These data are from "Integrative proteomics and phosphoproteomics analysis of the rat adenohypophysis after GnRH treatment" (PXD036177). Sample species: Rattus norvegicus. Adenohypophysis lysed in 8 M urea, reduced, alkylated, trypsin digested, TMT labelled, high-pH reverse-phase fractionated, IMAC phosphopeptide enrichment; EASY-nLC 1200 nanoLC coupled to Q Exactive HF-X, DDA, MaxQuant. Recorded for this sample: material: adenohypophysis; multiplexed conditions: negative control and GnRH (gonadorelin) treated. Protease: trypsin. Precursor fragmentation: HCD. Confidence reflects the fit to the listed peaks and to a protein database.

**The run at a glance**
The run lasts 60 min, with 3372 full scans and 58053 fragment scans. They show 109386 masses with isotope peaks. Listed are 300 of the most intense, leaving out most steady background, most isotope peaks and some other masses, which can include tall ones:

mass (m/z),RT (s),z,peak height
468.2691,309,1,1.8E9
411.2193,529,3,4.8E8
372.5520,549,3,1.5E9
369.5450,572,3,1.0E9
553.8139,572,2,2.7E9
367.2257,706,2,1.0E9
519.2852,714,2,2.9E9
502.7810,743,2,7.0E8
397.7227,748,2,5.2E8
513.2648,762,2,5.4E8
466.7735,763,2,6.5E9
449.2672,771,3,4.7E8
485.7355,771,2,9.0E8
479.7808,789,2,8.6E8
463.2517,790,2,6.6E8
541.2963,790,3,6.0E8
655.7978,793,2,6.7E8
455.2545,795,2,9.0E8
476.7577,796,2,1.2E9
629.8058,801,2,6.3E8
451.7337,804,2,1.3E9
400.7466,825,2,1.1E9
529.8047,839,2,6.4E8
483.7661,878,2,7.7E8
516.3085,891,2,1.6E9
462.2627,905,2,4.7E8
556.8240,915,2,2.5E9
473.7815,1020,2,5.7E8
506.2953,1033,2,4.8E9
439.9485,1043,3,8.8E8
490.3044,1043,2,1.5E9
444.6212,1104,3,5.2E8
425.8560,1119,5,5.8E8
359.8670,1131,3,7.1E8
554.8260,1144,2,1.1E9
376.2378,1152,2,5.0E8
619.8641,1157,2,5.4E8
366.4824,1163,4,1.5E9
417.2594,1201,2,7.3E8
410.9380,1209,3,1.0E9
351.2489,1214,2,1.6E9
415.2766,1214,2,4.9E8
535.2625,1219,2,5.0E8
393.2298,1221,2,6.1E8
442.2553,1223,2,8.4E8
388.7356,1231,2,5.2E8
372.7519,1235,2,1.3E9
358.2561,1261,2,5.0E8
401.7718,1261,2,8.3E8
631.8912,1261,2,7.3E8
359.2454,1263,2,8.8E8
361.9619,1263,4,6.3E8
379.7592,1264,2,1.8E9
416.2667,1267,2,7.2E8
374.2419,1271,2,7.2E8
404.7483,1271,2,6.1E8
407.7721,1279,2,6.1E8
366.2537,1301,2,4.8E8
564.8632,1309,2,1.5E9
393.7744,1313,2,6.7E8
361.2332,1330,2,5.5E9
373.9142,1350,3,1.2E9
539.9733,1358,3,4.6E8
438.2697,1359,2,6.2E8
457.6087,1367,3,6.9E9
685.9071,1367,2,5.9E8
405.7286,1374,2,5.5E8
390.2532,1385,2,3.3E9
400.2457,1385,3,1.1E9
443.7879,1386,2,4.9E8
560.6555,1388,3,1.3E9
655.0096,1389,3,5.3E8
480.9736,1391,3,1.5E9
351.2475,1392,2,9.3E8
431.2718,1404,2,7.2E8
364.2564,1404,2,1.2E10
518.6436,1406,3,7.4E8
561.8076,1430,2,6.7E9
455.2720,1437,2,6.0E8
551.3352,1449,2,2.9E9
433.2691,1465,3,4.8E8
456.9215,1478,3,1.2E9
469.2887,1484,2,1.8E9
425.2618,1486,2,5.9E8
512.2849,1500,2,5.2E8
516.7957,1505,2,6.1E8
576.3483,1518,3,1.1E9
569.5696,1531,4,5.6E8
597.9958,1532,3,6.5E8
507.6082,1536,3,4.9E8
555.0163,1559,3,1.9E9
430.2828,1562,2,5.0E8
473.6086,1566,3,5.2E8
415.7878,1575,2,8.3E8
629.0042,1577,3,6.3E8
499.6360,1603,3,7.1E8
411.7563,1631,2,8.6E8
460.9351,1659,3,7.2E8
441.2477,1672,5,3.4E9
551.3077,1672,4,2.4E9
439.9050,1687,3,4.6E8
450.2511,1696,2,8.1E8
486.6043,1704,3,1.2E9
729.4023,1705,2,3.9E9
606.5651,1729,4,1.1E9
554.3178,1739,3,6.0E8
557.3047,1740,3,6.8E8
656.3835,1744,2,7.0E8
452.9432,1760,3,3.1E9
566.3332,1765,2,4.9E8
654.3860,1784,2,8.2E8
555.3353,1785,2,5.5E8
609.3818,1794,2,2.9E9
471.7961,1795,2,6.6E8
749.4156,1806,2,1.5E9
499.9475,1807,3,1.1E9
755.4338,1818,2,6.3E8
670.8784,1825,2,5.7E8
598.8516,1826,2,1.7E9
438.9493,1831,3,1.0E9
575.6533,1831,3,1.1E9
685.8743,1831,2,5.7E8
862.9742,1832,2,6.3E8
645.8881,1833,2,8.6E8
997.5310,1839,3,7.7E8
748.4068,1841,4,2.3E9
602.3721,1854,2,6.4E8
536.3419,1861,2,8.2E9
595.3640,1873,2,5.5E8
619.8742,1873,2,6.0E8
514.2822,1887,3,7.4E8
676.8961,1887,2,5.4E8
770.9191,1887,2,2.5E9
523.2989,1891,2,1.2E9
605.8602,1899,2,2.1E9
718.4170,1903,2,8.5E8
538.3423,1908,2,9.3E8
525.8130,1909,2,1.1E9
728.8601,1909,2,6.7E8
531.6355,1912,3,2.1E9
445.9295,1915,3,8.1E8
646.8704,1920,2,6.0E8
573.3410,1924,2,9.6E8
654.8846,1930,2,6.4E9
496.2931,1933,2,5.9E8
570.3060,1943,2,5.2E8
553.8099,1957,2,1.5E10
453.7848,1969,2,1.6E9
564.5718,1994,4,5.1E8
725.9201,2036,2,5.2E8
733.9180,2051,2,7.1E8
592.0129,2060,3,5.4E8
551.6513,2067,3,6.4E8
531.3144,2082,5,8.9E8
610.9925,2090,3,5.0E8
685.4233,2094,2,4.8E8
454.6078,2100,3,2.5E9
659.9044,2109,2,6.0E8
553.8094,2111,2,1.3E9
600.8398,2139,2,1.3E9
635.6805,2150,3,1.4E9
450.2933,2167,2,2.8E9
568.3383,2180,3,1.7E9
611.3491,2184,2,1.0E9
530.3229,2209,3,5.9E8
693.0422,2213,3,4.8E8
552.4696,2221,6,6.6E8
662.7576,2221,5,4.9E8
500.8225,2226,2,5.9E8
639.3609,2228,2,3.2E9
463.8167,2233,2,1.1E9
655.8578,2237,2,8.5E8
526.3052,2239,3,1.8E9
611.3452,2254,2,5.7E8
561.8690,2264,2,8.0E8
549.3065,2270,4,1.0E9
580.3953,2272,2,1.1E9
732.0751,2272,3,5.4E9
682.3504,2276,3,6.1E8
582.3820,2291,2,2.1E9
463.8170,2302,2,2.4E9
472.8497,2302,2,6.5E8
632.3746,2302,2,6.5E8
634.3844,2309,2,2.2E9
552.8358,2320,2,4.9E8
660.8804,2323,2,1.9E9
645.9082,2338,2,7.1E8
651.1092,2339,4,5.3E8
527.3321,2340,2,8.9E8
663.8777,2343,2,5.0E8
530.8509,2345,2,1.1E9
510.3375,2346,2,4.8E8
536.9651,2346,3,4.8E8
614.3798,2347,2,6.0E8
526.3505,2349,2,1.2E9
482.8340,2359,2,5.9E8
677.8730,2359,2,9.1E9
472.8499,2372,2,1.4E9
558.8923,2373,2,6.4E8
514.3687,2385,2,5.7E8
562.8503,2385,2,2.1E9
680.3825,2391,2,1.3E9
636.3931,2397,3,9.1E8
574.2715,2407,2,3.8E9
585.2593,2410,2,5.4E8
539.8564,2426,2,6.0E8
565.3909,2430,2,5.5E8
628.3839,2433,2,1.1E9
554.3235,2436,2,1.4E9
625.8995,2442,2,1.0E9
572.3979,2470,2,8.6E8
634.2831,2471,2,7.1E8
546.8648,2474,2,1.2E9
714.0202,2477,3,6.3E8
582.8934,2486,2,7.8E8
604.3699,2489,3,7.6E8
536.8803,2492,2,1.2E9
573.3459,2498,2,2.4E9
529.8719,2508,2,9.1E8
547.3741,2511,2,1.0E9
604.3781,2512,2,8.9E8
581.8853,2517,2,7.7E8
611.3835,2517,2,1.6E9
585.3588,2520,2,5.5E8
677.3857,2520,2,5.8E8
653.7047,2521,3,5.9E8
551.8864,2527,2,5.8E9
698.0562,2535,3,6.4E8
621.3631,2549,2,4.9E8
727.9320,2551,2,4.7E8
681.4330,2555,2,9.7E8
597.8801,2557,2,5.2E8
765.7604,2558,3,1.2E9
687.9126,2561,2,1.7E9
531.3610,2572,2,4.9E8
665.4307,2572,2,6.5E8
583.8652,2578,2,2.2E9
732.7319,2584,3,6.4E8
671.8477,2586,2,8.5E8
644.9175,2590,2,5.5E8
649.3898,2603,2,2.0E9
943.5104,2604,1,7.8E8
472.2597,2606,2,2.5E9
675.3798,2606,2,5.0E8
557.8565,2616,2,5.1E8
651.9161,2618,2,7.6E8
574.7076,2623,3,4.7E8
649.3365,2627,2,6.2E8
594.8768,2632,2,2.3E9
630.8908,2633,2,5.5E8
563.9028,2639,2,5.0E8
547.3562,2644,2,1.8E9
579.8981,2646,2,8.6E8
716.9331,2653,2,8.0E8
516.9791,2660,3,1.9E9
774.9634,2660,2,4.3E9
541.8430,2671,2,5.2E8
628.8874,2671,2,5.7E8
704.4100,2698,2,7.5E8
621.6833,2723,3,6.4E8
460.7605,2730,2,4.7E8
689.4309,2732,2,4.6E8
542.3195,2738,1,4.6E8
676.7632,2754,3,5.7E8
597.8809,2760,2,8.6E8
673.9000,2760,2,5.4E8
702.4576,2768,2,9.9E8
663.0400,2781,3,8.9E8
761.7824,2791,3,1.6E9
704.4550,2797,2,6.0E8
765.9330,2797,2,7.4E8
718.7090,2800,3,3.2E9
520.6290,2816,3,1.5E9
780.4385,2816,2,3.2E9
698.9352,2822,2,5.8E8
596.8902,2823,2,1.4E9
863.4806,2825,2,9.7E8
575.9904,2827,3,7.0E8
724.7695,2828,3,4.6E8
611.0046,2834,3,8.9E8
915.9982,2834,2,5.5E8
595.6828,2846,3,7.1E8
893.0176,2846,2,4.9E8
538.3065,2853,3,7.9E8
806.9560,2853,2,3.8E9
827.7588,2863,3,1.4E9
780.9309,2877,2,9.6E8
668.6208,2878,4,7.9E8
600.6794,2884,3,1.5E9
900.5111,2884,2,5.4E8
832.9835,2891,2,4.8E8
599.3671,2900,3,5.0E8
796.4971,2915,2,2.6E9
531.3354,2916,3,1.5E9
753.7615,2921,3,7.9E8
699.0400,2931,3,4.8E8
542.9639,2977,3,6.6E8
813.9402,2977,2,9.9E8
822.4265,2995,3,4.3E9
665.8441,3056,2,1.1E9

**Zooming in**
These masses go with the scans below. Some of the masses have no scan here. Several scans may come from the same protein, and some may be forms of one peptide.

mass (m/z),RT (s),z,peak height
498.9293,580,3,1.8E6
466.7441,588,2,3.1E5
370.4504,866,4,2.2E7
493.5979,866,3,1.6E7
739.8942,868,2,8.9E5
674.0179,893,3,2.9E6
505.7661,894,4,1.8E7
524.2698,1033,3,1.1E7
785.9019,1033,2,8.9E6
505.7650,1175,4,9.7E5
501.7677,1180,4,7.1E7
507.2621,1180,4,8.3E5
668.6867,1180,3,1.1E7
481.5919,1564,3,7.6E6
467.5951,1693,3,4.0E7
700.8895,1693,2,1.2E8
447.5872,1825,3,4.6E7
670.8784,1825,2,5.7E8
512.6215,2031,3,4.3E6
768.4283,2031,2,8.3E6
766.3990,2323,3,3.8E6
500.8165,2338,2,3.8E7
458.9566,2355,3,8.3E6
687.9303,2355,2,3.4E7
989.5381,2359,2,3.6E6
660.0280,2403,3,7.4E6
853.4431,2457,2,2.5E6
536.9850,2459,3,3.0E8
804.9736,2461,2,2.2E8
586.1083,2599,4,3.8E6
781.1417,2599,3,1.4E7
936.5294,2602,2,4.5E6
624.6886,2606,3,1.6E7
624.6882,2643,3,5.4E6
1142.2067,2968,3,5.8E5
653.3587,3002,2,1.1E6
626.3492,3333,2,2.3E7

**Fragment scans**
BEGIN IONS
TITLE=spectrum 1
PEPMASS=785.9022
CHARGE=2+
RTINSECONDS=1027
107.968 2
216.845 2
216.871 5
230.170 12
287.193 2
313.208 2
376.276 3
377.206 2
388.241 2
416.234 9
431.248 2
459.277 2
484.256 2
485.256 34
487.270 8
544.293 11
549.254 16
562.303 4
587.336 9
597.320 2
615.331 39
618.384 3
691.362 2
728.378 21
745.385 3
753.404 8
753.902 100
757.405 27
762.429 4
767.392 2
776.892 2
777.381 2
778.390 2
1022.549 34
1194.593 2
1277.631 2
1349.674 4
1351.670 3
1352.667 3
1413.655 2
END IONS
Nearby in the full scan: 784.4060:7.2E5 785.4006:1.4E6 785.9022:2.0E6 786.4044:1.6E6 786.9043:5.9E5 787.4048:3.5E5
Ranked matches:
* [+229.1629]-M[+15.9949]GDPYGSGGQK[+229.1629] (very high)
Assignments: 376.276 y1; 618.384 y4; 762.429 y6; 1022.549 y8; 1194.593 y10; 377.206 b1; 549.254 b3; 485.256 b3-CH4SO; 753.902 prec-CH4SO 2+; 776.892 prec-H2O 2+; 777.381 prec-NH3 2+; 230.170 intact tag

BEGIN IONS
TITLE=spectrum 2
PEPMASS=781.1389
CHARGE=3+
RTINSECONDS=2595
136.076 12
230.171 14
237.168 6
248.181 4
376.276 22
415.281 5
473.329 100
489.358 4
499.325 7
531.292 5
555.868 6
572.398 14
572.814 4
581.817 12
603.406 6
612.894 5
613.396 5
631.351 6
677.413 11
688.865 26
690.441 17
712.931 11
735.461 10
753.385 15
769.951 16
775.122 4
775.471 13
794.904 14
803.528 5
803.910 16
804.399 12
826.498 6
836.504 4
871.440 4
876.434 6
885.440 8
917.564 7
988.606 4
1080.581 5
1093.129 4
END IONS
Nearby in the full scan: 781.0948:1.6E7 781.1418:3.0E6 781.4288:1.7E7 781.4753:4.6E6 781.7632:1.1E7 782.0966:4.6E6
Ranked matches:
* [+229.1629]-LK[+229.1629]EPALNEANLSNLK[+229.1629] (very high)
Assignments: 376.276 y1; 489.358 y2; 603.406 y3; 690.441 y4; 803.528 y5; 917.564 y6; 988.606 y7; 415.281 b3 2+; 499.325 b5 2+; 555.868 b6 2+; 612.894 b7 2+; 677.413 b8 2+; 712.931 b9 2+; 769.951 b10 2+; 826.498 b11 2+; 775.471 prec-NH3 3+; 230.171 intact tag; 613.396 b7 2+ 13C

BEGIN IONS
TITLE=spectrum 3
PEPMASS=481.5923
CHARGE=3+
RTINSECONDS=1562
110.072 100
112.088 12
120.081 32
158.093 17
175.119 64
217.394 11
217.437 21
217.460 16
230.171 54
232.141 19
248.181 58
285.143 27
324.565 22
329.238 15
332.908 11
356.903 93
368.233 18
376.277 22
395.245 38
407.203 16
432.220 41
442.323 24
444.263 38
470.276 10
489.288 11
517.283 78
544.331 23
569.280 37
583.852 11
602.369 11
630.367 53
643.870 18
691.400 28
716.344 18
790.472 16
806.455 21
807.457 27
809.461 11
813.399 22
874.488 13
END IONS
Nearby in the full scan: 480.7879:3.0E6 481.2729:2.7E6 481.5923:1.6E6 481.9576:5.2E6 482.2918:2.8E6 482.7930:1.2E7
Ranked matches:
* [+229.1629]-ASEIPFHAEGR (very high)
Assignments: 175.119 y1; 232.141 y2; 432.220 y4; 569.280 y5; 285.143 y5 2+; 716.344 y6; 813.399 y7; 407.203 y7 2+; 517.283 b3; 630.367 b4; 874.488 b6; 158.093 y1-NH3; 489.288 a3; 602.369 a4; 110.072 imm(H); 112.088 imm(R-NH3); 120.081 imm(F); 230.171 intact tag

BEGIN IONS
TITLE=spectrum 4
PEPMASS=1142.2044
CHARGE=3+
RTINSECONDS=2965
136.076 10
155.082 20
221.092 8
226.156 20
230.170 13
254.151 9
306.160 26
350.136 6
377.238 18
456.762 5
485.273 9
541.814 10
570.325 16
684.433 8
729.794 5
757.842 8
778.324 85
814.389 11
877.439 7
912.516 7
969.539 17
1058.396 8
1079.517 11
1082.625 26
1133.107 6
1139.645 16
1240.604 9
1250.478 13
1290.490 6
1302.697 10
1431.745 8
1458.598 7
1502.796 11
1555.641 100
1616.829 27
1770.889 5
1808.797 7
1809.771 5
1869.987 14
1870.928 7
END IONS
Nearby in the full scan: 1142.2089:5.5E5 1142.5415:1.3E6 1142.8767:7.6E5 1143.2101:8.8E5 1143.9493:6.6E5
Ranked matches:
* [+229.1629]-FPPLGGGGGIGYEANPGVPPATMSGSMMGSDMR (very high)
Assignments: 306.160 y2; 1058.396 y10; 1290.490 y12; 1458.598 y14; 729.794 y14 2+; 1555.641 y15; 778.324 y15 2+; 1808.797 y18; 377.238 b1; 684.433 b4; 912.516 b8; 969.539 b9; 1082.625 b10; 1139.645 b11; 1302.697 b12; 1431.745 b13; 1502.796 b14; 1616.829 b15; 1770.889 b17; 1869.987 b18; 155.082 int. PG; 221.092 int. GY; 254.151 int. PGV; 350.136 int. GYE; 136.076 imm(Y); 230.170 intact tag

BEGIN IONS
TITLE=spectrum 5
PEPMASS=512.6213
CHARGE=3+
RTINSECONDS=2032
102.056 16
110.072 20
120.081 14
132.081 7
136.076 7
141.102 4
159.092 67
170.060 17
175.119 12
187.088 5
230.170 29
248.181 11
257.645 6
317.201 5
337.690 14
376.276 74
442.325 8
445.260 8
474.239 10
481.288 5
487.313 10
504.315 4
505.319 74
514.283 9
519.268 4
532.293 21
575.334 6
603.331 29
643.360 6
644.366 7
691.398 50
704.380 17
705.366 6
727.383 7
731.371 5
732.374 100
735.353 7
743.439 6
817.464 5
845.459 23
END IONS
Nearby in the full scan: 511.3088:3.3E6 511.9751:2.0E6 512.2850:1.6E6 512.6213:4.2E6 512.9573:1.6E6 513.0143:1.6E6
Ranked matches:
* [+229.1629]-SQSAEIWEK[+229.1629] (very high)
Assignments: 376.276 y1; 505.319 y2; 691.398 y3; 317.201 b1; 445.260 b2; 532.293 b3; 603.331 b4; 732.374 b5; 845.459 b6; 487.313 y2-H2O; 337.690 y3-NH3 2+; 514.283 b3-H2O; 575.334 a4; 704.380 a5; 817.464 a6; 102.056 imm(E); 159.092 imm(W); 230.170 intact tag

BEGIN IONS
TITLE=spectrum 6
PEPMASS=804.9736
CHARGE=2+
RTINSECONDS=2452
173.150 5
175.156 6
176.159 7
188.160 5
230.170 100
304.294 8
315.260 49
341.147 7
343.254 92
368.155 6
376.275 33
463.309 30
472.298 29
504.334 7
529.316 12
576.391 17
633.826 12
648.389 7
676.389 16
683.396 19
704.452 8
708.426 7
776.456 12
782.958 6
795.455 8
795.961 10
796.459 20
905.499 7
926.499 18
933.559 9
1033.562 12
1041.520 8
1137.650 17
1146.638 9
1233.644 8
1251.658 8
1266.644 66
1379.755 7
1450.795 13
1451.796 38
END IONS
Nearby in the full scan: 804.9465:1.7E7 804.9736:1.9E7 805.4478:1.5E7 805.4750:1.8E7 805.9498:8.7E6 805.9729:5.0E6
Ranked matches:
* [+229.1629]-LEGFQTQISK[+229.1629] (very high)
Assignments: 376.275 y1; 463.309 y2; 576.391 y3; 704.452 y4; 933.559 y6; 1137.650 y8; 343.254 b1; 472.298 b2; 529.316 b3; 676.389 b4; 905.499 b6; 1033.562 b7; 1146.638 b8; 315.260 a1; 648.389 a4; 795.961 prec-H2O 2+; 796.459 prec-NH3 2+; 230.170 intact tag
Apparently also in the isolation window: [+229.1629]-LPQDMSGFQK[+229.1629] (2+), giving 504.334 y2; 683.396 b4; 708.426 y4; 795.455 y5; 926.499 y6; 1041.520 y7; 1266.644 y9

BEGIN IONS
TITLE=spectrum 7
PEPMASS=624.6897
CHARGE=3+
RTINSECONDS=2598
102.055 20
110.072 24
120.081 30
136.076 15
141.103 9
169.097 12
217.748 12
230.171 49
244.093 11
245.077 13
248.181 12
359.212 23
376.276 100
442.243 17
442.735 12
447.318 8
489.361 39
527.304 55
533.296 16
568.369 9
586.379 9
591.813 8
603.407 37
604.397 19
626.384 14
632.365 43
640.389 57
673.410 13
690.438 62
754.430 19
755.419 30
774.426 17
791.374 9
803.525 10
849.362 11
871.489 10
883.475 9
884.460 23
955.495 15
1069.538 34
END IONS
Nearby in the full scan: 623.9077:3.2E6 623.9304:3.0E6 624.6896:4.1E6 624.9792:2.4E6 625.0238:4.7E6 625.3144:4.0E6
Compared with scan 2, this peptide measures about 469.35 Da lighter. Shared peaks include that scan's y1, y2, y3, y4 and y5.
Ranked matches:
* [+229.1629]-EPALN[+0.9840]EANLSNLK[+229.1629] (high)
Assignments: 376.276 y1; 489.361 y2; 603.407 y3; 690.438 y4; 803.525 y5; 359.212 b1; 527.304 b3; 640.389 b4; 755.419 b5; 884.460 b6; 955.495 b7; 1069.538 b8; 586.379 y3-NH3; 673.410 y4-NH3; 141.103 int. PA-CO; 169.097 int. PA; 245.077 int. N[+0.9840]E; 102.055 imm(E); 230.171 intact tag

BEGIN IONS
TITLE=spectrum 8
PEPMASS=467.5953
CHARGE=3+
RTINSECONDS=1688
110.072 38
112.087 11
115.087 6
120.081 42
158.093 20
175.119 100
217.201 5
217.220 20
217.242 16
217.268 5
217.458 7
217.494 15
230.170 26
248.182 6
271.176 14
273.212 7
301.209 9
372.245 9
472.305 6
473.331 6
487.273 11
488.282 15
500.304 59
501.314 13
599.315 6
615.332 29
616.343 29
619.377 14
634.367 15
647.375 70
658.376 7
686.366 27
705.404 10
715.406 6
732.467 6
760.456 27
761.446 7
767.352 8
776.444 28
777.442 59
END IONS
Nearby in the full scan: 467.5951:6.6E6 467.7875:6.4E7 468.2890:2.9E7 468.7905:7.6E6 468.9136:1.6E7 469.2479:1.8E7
Ranked matches:
* [+229.1629]-GEAAGAVQELAR (very high)
Assignments: 175.119 y1; 488.282 y4; 616.343 y5; 715.406 y6; 487.273 b3; 615.332 b5; 686.366 b6; 158.093 y1-NH3; 599.315 y5-NH3; 658.376 a6; 112.087 imm(R-NH3); 230.170 intact tag

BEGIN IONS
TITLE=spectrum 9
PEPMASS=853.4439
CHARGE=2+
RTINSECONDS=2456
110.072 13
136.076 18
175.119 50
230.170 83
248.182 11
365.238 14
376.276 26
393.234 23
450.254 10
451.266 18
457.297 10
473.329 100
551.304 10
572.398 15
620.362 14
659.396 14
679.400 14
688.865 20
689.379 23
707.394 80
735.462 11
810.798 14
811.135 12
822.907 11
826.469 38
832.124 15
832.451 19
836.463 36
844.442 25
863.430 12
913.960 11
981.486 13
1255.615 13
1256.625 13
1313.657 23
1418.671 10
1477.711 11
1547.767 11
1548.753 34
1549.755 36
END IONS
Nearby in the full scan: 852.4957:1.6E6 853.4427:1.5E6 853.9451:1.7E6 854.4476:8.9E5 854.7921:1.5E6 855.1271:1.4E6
Ranked matches:
* [+229.1629]-YGTGVFGQSEYLR (very high)
Assignments: 175.119 y1; 451.266 y3; 1256.625 y11; 1313.657 y12; 393.234 b1; 450.254 b2; 551.304 b3; 707.394 b5; 1255.615 b10; 1418.671 b11; 981.486 y8-H2O; 689.379 b5-H2O; 365.238 a1; 679.400 a5; 844.442 prec-H2O 2+; 136.076 imm(Y); 230.170 intact tag

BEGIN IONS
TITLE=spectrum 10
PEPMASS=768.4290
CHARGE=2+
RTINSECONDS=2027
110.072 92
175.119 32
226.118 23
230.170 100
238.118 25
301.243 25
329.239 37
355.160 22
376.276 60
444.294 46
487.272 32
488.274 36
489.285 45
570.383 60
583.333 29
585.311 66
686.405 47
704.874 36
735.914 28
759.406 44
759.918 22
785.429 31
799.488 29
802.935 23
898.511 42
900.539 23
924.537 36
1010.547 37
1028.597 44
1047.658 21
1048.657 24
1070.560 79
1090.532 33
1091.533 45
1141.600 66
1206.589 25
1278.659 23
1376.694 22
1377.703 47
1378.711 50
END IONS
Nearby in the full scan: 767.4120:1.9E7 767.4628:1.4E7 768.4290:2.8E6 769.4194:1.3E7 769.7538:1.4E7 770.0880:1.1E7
Ranked matches:
* [+229.1629]-SQSAEIWEK[+229.1629] (low)
Assignments: 376.276 y1; 585.311 b4-H2O; 759.918 prec-NH3 2+; 230.170 intact tag

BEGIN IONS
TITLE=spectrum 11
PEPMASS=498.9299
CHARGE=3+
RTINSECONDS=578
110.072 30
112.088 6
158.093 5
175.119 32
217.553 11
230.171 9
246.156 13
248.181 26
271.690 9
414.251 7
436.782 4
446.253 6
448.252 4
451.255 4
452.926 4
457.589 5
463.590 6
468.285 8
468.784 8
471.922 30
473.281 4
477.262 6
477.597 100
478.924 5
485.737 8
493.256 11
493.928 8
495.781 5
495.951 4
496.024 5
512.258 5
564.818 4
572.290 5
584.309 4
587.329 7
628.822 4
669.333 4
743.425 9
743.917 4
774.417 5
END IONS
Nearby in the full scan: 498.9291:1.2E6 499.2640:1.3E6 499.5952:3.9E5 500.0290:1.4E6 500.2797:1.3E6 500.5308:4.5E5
Ranked matches:
* [+229.1629]-RREEEM[+15.9949]MIR (low)
* [+229.1629]-RREEEMM[+15.9949]IR (very low)
Positional isomers that this scan does not fully resolve.
Assignments for the first candidate: 175.119 y1; 271.690 b2 2+; 158.093 y1-NH3; 477.597 prec-CH4SO 3+; 493.256 prec-NH3 3+; 112.088 imm(R-NH3); 230.171 intact tag

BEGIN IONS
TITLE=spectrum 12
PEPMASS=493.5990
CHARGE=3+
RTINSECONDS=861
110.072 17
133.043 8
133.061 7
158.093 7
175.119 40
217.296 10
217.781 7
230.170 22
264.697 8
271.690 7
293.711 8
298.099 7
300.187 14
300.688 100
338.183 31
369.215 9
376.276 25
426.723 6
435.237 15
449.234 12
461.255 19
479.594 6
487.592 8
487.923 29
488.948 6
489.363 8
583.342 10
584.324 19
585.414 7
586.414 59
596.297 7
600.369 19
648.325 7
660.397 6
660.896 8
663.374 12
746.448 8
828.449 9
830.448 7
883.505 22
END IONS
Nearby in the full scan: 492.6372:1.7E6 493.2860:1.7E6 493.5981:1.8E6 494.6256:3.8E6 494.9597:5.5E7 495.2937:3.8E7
Ranked matches:
* [+229.1629]-RREEEMMIR (high)
Assignments: 175.119 y1; 271.690 b2 2+; 596.297 b7 2+; 158.093 y1-NH3; 487.592 prec-H2O 3+; 487.923 prec-NH3 3+; 230.170 intact tag

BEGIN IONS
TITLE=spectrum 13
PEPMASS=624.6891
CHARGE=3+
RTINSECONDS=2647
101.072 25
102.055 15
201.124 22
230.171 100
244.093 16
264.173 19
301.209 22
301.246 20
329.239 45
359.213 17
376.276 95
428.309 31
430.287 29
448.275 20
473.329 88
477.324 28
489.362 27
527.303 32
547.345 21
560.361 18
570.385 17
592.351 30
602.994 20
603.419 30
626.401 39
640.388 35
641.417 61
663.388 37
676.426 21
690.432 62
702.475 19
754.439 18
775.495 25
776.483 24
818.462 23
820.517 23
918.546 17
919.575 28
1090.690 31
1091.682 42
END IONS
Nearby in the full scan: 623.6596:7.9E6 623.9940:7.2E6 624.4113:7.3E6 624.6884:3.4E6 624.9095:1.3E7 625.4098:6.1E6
Same precursor as scan 7. A modification may sit on another residue here, which would move the fragments between the two sites. Recurring here: scan 7's b1, b3, b4, y1, y2 and y4.
Ranked matches:
* [+229.1629]-EPALNEAN[+0.9840]LSNLK[+229.1629] (high)
Assignments: 376.276 y1; 489.362 y2; 690.432 y4; 918.546 y6; 359.213 b1; 527.303 b3; 640.388 b4; 102.055 imm(E); 230.171 intact tag

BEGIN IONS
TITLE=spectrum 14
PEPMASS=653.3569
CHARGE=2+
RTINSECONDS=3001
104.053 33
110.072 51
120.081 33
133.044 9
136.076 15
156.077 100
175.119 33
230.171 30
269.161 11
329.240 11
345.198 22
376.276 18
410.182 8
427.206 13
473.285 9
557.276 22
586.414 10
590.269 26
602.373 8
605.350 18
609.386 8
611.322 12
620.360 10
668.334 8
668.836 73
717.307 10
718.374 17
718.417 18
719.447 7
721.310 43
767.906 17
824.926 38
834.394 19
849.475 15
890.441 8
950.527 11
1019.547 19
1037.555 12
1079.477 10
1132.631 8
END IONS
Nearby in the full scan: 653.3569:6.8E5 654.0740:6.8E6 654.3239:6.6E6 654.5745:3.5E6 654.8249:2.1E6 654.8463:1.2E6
Ranked matches:
* [+229.1629]-VFELMTSLH (very high)
Assignments: 156.077 y1; 269.161 y2; 329.240 b1; 605.350 b3; 849.475 b5; 950.527 b6; 1037.555 b7; 1019.547 b7-H2O; 1132.631 b8-H2O; 104.053 imm(M); 110.072 imm(H); 120.081 imm(F); 230.171 intact tag

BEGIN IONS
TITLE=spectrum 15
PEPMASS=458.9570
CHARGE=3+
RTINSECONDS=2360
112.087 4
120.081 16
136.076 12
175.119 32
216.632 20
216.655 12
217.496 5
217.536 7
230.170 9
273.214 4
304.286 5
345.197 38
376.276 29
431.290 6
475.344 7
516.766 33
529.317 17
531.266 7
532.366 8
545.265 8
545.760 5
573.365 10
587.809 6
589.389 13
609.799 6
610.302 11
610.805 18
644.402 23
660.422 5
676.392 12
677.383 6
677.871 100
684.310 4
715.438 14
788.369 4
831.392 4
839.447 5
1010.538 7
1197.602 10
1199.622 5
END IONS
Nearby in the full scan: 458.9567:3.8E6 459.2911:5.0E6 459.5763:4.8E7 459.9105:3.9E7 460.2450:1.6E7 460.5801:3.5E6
Ranked matches:
* [+229.1629]-MVLAAAGGVK[+229.1629] (very high)
Assignments: 376.276 y1; 475.344 y2; 532.366 y3; 589.389 y4; 660.422 y5; 573.365 b3; 644.402 b4; 715.438 b5; 230.170 intact tag

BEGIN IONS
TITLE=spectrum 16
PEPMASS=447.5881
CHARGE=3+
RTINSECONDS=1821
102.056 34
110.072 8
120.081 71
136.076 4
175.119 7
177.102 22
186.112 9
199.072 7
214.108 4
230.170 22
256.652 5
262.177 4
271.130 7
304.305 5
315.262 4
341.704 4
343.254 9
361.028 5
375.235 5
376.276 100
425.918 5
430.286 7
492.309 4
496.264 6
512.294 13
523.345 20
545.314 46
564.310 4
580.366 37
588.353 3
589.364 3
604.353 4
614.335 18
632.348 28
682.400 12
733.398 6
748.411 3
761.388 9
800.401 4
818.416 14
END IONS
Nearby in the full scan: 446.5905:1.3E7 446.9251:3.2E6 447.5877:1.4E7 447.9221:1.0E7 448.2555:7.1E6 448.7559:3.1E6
Ranked matches:
* [+229.1629]-ISDSEGFK[+229.1629] (very high)
Assignments: 376.276 y1; 523.345 y2; 262.177 y2 2+; 580.366 y3; 343.254 b1; 430.286 b2; 545.314 b3; 632.348 b4; 761.388 b5; 818.416 b6; 614.335 b4-H2O; 800.401 b6-H2O; 315.262 a1; 604.353 a4; 733.398 a5; 102.056 imm(E); 120.081 imm(F); 230.170 intact tag

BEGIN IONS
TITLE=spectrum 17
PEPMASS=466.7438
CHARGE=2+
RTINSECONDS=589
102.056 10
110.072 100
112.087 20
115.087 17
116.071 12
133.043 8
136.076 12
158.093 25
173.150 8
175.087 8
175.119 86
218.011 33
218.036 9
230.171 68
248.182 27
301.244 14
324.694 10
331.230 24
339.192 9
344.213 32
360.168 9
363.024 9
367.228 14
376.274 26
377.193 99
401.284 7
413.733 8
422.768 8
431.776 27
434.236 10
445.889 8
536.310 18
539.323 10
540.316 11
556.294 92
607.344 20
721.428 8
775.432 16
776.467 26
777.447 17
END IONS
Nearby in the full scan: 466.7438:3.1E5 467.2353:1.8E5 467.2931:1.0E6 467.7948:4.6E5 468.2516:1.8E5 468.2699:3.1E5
Ranked matches: no reliable match

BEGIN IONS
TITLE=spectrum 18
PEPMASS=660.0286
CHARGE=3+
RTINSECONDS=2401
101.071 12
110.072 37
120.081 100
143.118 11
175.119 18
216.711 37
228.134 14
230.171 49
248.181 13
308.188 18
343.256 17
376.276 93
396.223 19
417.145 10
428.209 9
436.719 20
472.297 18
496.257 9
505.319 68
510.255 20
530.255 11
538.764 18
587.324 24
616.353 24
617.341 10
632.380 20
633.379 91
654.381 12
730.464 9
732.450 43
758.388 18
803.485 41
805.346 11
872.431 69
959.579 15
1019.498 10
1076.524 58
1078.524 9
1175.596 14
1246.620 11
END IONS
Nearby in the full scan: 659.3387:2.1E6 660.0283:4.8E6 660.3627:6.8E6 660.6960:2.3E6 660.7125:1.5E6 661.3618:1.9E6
Ranked matches:
* [+229.1629]-IEDGNNFGVAVQEK[+229.1629] (very high)
Assignments: 376.276 y1; 505.319 y2; 633.379 y3; 732.450 y4; 803.485 y5; 959.579 y7; 343.256 b1; 472.297 b2; 587.324 b3; 758.388 b5; 872.431 b6; 1019.498 b7; 1076.524 b8; 1175.596 b9; 1246.620 b10; 616.353 y3-NH3; 308.188 y3-H2O 2+; 228.134 int. VQ; 101.071 imm(Q); 120.081 imm(F); 230.171 intact tag

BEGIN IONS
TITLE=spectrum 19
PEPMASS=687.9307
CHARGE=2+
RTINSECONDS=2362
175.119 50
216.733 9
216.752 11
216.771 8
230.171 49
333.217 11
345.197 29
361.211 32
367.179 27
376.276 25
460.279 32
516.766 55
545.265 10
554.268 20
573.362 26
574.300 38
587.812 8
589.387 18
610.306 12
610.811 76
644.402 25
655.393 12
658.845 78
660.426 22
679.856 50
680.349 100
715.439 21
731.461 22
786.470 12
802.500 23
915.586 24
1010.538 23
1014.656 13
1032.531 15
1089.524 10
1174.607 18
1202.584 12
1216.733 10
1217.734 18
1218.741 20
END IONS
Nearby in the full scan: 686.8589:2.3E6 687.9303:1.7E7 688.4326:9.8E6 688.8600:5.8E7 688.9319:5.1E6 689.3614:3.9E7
The same neutral mass as scan 15, at another charge and at about the same time. Recurring here: that scan's b3, b4, b5, y1, y4 and y5.
Ranked matches:
* [+229.1629]-MVLAAAGGVK[+229.1629] (very high)
Assignments: 376.276 y1; 589.387 y4; 660.426 y5; 731.461 y6; 802.500 y7; 915.586 y8; 1014.656 y9; 361.211 b1; 460.279 b2; 573.362 b3; 644.402 b4; 715.439 b5; 786.470 b6; 333.217 a1; 230.171 intact tag

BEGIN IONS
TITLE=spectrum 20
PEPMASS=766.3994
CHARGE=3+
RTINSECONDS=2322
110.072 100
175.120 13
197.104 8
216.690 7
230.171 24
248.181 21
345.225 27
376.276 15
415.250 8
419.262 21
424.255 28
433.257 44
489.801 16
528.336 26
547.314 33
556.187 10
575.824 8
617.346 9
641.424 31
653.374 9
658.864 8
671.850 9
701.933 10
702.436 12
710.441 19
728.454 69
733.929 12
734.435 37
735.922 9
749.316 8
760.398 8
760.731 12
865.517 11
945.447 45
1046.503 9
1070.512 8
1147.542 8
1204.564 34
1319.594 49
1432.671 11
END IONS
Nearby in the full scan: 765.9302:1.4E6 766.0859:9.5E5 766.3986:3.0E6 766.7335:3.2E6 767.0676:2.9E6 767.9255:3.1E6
Ranked matches:
* [+229.1629]-NALISHLDGTTPVC[+57.0215]EDIGR (very high)
Assignments: 175.120 y1; 345.225 y3; 749.316 y6; 945.447 y8; 1046.503 y9; 1147.542 y10; 1204.564 y11; 1319.594 y12; 1432.671 y13; 415.250 b2; 528.336 b3; 641.424 b4; 728.454 b5; 865.517 b6; 433.257 b6 2+; 489.801 b7 2+; 547.314 b8 2+; 575.824 b9 2+; 710.441 b5-H2O; 424.255 b6-H2O 2+; 617.346 b10-H2O 2+; 760.398 prec-H2O 3+; 760.731 prec-NH3 3+; 110.072 imm(H); 230.171 intact tag

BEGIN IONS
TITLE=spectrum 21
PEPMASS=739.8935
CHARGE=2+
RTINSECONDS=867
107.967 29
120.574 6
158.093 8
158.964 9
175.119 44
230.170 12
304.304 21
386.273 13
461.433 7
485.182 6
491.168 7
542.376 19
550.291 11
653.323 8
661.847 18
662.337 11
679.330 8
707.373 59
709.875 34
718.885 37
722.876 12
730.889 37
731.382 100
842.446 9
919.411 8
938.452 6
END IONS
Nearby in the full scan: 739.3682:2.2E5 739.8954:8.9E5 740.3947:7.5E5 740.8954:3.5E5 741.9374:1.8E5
Ranked matches:
* [+229.1629]-RREEEMMIR (very high)
Assignments: 175.119 y1; 550.291 y4; 679.330 y5; 386.273 b1; 542.376 b2; 158.093 y1-NH3; 919.411 y7-H2O; 730.889 prec-H2O 2+; 731.382 prec-NH3 2+; 230.170 intact tag

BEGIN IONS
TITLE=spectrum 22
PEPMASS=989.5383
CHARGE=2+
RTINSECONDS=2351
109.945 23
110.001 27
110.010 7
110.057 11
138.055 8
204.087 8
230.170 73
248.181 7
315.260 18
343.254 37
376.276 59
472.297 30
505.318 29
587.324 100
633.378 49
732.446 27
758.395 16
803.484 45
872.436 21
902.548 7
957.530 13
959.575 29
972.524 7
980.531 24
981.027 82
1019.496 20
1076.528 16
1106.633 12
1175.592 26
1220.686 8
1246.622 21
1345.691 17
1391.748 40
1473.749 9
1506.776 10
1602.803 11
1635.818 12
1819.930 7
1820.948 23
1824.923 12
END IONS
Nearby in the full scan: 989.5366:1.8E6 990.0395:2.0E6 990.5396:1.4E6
Same neutral mass as scan 18, at another charge. The peaks in common include scan 18's b9, b10, y1, y2, y3, y4, y5 and y7.
Ranked matches:
* [+229.1629]-IEDGNNFGVAVQEK[+229.1629] (very high)
Assignments: 376.276 y1; 505.318 y2; 633.378 y3; 732.446 y4; 803.484 y5; 902.548 y6; 959.575 y7; 1106.633 y8; 1220.686 y9; 1391.748 y11; 1506.776 y12; 1635.818 y13; 343.254 b1; 472.297 b2; 587.324 b3; 758.395 b5; 872.436 b6; 1019.496 b7; 1076.528 b8; 1175.592 b9; 1246.622 b10; 1345.691 b11; 1473.749 b12; 1602.803 b13; 315.260 a1; 980.531 prec-H2O 2+; 981.027 prec-NH3 2+; 230.170 intact tag

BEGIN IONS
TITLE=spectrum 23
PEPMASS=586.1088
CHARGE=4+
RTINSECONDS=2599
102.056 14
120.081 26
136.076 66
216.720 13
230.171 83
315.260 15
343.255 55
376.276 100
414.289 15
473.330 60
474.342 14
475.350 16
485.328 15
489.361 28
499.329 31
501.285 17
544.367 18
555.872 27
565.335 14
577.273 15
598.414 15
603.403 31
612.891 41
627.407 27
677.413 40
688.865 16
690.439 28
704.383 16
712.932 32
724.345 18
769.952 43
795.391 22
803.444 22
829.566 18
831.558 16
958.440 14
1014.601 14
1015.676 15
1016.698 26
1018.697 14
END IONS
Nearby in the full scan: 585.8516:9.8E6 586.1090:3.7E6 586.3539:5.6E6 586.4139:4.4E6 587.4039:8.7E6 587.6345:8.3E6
The same neutral mass as scan 2, at another charge and at about the same time. The peaks in common include scan 2's b7 2+, b8 2+, b9 2+, b10 2+, y1, y2, y3 and y4.
Ranked matches:
* [+229.1629]-LK[+229.1629]EPALNEANLSNLK[+229.1629] (very high)
Assignments: 376.276 y1; 489.361 y2; 603.403 y3; 690.439 y4; 343.255 b1; 829.566 b3; 499.329 b5 2+; 555.872 b6 2+; 612.891 b7 2+; 677.413 b8 2+; 712.932 b9 2+; 769.952 b10 2+; 315.260 a1; 102.056 imm(E); 230.171 intact tag

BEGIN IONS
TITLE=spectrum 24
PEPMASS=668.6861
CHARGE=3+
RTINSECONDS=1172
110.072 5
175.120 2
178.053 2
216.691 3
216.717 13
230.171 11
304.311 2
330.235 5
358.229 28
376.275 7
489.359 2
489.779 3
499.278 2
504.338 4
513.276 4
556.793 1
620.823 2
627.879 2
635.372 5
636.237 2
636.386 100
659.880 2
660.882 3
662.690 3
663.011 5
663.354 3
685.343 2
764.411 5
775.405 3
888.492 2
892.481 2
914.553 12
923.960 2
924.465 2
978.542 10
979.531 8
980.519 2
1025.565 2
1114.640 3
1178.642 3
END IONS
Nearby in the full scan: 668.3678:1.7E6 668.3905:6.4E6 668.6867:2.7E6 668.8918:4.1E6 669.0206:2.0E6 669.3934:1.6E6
Ranked matches:
* [+229.1629]-RMEELHSQEMQK[+229.1629] (very high)
Assignments: 376.275 y1; 504.338 y2; 635.372 y3; 764.411 y4; 892.481 y5; 775.405 b4; 888.492 b5; 513.276 b6 2+; 556.793 b7 2+; 620.823 b8 2+; 685.343 b9 2+; 662.690 prec-H2O 3+; 663.011 prec-NH3 3+; 110.072 imm(H); 230.171 intact tag

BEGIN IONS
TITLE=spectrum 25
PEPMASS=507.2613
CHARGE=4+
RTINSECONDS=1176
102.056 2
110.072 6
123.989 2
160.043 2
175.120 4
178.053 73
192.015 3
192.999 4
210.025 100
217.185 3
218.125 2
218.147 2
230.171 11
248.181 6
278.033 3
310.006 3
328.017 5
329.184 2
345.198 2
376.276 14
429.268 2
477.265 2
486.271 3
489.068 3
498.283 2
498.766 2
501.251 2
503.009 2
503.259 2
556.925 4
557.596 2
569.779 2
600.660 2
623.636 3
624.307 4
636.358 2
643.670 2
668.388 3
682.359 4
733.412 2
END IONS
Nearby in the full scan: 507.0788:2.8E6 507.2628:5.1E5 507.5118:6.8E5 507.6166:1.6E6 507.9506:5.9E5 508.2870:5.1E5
Ranked matches:
* [+229.1629]-RMEELHSQEMQK[+229.1629] + a sodium ion in place of a proton (+21.982 Da) (site open) (very low)
Assignments: 376.276 y1; 501.251 y6 2+; 569.779 y7 2+; 503.009 prec-NH3 4+; 102.056 imm(E); 110.072 imm(H); 230.171 intact tag; 503.259 prec-NH3 4+ 13C

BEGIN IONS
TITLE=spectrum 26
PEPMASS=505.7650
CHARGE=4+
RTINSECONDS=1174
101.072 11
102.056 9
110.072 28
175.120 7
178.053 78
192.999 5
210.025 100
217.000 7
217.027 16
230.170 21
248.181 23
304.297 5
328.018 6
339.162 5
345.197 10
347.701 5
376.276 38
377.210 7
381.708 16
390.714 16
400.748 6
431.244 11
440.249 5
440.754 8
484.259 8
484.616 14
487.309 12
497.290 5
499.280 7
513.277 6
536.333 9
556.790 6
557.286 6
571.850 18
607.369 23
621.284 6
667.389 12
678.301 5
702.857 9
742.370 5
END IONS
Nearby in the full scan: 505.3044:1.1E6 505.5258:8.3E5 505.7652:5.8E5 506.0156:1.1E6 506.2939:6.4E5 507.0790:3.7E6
Against scan 24, the neutral mass is about 15.99 Da heavier. Recurring here: scan 24's b6 2+, b7 2+ and y1.
Ranked matches:
* [+229.1629]-RMEELHSQEM[+15.9949]QK[+229.1629] (high)
Assignments: 376.276 y1; 390.714 y4 2+; 513.277 b6 2+; 556.790 b7 2+; 487.309 y2-NH3; 381.708 y4-H2O 2+; 101.072 imm(Q); 102.056 imm(E); 110.072 imm(H); 230.170 intact tag

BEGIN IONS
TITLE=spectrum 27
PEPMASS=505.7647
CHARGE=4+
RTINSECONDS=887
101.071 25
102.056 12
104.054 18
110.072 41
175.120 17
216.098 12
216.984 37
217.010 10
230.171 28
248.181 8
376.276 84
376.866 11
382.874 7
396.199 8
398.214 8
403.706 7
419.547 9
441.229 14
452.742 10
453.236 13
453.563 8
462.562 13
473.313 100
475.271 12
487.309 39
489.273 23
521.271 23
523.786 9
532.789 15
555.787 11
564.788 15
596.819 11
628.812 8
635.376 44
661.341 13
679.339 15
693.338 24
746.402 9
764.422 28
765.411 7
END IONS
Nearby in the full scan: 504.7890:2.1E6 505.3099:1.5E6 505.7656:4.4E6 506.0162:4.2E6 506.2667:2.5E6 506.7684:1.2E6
Against scan 24, the neutral mass is about 15.99 Da heavier. Shared peaks include that scan's y1, y3 and y4. Moved by the same mass, divided by the ion's charge: that scan's b6 2+ to 521.271, b7 2+ to 564.788, b8 2+ to 628.812, b9 2+ to 693.338.
Ranked matches:
* [+229.1629]-RM[+15.9949]EELHSQEMQK[+229.1629] (very high)
Assignments: 376.276 y1; 635.376 y3; 764.422 y4; 396.199 b4 2+; 452.742 b5 2+; 521.271 b6 2+; 564.788 b7 2+; 628.812 b8 2+; 419.547 b8 3+; 693.338 b9 2+; 462.562 b9 3+; 487.309 y2-NH3; 746.402 y4-H2O; 555.787 b7-H2O 2+; 216.098 int. SQ; 101.071 imm(Q); 102.056 imm(E); 104.054 imm(M); 110.072 imm(H); 230.171 intact tag

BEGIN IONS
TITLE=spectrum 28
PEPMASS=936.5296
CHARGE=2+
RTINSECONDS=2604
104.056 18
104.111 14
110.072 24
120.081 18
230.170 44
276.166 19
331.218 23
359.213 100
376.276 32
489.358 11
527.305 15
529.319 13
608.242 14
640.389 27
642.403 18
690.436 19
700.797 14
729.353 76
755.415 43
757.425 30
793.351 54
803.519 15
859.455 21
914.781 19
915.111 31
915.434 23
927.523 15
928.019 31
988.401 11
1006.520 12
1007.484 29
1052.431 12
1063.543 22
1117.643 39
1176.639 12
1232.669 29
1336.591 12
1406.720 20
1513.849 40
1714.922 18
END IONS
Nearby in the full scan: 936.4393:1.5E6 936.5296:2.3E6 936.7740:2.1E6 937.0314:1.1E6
Same neutral mass as scan 13, in a different charge state. A modification may sit on another residue here, which would move the fragments between the two sites. The peaks in common include scan 13's b1, b3, b4, y1, y2 and y4.
Ranked matches:
* [+229.1629]-EPALN[+0.9840]EANLSNLK[+229.1629] (very high)
Assignments: 376.276 y1; 489.358 y2; 690.436 y4; 803.519 y5; 1117.643 y8; 1232.669 y9; 1513.849 y12; 757.425 y12 2+; 359.213 b1; 527.305 b3; 640.389 b4; 755.415 b5; 331.218 a1; 927.523 prec-H2O 2+; 928.019 prec-NH3 2+; 230.170 intact tag

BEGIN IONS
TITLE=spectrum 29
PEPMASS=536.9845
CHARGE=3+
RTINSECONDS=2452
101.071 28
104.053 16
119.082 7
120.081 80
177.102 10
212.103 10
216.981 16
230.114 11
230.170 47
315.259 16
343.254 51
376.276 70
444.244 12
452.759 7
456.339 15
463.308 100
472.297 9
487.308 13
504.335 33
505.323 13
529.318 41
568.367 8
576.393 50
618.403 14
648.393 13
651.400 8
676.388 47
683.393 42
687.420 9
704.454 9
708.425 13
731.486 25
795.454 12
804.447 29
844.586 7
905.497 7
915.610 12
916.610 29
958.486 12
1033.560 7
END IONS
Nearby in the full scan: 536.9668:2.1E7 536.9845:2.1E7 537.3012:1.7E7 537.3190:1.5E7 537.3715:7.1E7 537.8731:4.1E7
Same neutral mass as scan 6, at another charge and at about the same time. Shared peaks include that scan's b3, b4, b6, b7, y1, y2, y3 and y4.
Ranked matches:
* [+229.1629]-LEGFQTQISK[+229.1629] (very high)
Assignments: 376.276 y1; 463.308 y2; 576.393 y3; 704.454 y4; 343.254 b1; 472.297 b2; 529.318 b3; 676.388 b4; 804.447 b5; 905.497 b6; 1033.560 b7; 687.420 y4-NH3; 315.259 a1; 648.393 a4; 212.103 int. QT-H2O; 230.114 int. QT; 101.071 imm(Q); 120.081 imm(F); 230.170 intact tag
Apparently also in the isolation window: [+229.1629]-LPQDMSGFQK[+229.1629] (3+), giving 504.335 y2; 568.367 b3; 651.400 y3; 683.393 b4; 708.425 y4; 795.454 y5; 958.486 b7

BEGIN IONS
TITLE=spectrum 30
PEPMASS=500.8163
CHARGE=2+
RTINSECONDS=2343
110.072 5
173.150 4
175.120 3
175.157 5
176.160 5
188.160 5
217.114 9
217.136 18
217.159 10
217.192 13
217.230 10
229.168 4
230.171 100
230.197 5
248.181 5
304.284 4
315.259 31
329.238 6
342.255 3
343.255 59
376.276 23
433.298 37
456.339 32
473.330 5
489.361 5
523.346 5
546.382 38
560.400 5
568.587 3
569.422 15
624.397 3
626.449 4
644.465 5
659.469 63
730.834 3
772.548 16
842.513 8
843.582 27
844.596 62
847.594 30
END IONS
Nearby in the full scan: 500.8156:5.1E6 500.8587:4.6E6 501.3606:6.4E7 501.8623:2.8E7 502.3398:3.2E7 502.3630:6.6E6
Ranked matches: no confident match

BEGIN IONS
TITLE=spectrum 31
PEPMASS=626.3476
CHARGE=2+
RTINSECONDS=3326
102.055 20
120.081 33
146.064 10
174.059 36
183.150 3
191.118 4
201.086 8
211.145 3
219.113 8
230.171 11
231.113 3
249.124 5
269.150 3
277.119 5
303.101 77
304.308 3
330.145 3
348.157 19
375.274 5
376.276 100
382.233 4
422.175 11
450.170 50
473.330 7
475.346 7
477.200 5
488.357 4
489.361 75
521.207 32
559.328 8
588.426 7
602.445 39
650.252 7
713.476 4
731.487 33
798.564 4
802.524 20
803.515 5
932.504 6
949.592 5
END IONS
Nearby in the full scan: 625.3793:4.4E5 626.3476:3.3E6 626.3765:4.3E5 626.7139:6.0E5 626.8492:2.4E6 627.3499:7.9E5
Ranked matches:
* [+42.0106]-MEFAELIK[+229.1629] (very high)
Assignments: 376.276 y1; 489.361 y2; 602.445 y3; 731.487 y4; 802.524 y5; 949.592 y6; 174.059 b1; 303.101 b2; 450.170 b3; 521.207 b4; 650.252 b5; 713.476 y4-H2O; 146.064 a1; 422.175 a3; 191.118 int. FA-CO; 201.086 int. AE; 219.113 int. FA; 249.124 int. EF-CO; 277.119 int. EF; 330.145 int. EFA-H2O; 348.157 int. EFA; 477.200 int. EFAE; 102.055 imm(E); 120.081 imm(F); 230.171 intact tag

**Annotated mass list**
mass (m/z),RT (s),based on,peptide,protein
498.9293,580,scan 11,[+229.1629]-RREEEM[+15.9949]MIR (site uncertain),Sfpq
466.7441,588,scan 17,unknown,-
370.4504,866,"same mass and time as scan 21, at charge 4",[+229.1629]-RREEEMMIR,Sfpq
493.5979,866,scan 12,[+229.1629]-RREEEMMIR,Sfpq
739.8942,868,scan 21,[+229.1629]-RREEEMMIR,Sfpq
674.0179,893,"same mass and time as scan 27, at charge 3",[+229.1629]-RM[+15.9949]EELHSQEMQK[+229.1629],Sfpq
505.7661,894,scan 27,[+229.1629]-RM[+15.9949]EELHSQEMQK[+229.1629],Sfpq
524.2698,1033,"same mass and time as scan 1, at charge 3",[+229.1629]-M[+15.9949]GDPYGSGGQK[+229.1629],Sfpq
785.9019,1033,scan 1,[+229.1629]-M[+15.9949]GDPYGSGGQK[+229.1629],Sfpq
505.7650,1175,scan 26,[+229.1629]-RMEELHSQEM[+15.9949]QK[+229.1629],Sfpq
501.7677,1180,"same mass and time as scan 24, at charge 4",[+229.1629]-RMEELHSQEMQK[+229.1629],Sfpq
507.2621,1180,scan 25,[+229.1629]-RMEELHSQEMQK[+229.1629] with a sodium ion in place of a proton (+21.982 Da) (unlocalised) (only a guess),"Sfpq, if the peptide is right"
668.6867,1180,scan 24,[+229.1629]-RMEELHSQEMQK[+229.1629],Sfpq
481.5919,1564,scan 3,[+229.1629]-ASEIPFHAEGR,Ns5atp4
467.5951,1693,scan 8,[+229.1629]-GEAAGAVQELAR,Pcsk1n
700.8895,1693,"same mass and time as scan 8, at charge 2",[+229.1629]-GEAAGAVQELAR,Pcsk1n
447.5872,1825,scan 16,[+229.1629]-ISDSEGFK[+229.1629],Sfpq
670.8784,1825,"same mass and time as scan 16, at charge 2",[+229.1629]-ISDSEGFK[+229.1629],Sfpq
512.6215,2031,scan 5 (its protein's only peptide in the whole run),[+229.1629]-SQSAEIWEK[+229.1629],Rsrc2 (rests on one peptide)
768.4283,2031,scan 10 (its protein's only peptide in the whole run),[+229.1629]-SQSAEIWEK[+229.1629] (uncertain),"Rsrc2, if the peptide is right (rests on one peptide)"
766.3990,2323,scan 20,[+229.1629]-NALISHLDGTTPVC[+57.0215]EDIGR,Uqcrc1
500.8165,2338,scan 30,unknown,-
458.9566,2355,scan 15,[+229.1629]-MVLAAAGGVK[+229.1629],Uqcrc1
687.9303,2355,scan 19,[+229.1629]-MVLAAAGGVK[+229.1629],Uqcrc1
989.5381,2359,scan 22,[+229.1629]-IEDGNNFGVAVQEK[+229.1629],a variant or close relative of Psme1
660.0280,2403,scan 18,[+229.1629]-IEDGNNFGVAVQEK[+229.1629],a variant or close relative of Psme1
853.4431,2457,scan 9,[+229.1629]-YGTGVFGQSEYLR,Ns5atp4
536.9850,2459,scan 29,[+229.1629]-LEGFQTQISK[+229.1629],Psme1
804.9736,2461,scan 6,[+229.1629]-LEGFQTQISK[+229.1629],Psme1
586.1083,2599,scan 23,[+229.1629]-LK[+229.1629]EPALNEANLSNLK[+229.1629],Psme1
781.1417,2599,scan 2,[+229.1629]-LK[+229.1629]EPALNEANLSNLK[+229.1629],Psme1
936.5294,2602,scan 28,[+229.1629]-EPALN[+0.9840]EANLSNLK[+229.1629],Psme1
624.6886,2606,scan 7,[+229.1629]-EPALN[+0.9840]EANLSNLK[+229.1629],Psme1
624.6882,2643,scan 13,[+229.1629]-EPALNEAN[+0.9840]LSNLK[+229.1629],Psme1
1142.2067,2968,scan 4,[+229.1629]-FPPLGGGGGIGYEANPGVPPATMSGSMMGSDMR,Sfpq
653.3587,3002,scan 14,[+229.1629]-VFELMTSLH,Psme1
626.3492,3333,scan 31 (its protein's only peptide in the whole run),[+42.0106]-MEFAELIK[+229.1629],Mtmr9 (rests on one peptide)

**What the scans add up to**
- Scans 1, 4, 11, 12, 16, 21, 24, 26 and 27: 5 peptides of Splicing factor proline and glutamine rich (Sfpq, A0ABZ3NND6). These scans cover residues 285-292, 561-572, 586-594 and 633-676 of its 720 residues. Scan 25 may belong here too.
- Scans 2, 6, 7, 13, 14, 18, 22, 23, 28 and 29: 5 peptides of Proteasome activator complex subunit 1 (Psme1, Q63797) or of its close relatives.
- Scans 3 and 9: 2 peptides of LOC361985 protein (Ns5atp4, Q4KMA3). These scans cover residues 112-122 and 166-178 of its 253 residues.
- Scans 15, 19 and 20: 2 peptides of Cytochrome b-c1 complex subunit 1, mitochondrial (Uqcrc1, Q68FY0). These scans cover residues 229-238 and 397-415 of its 480 residues.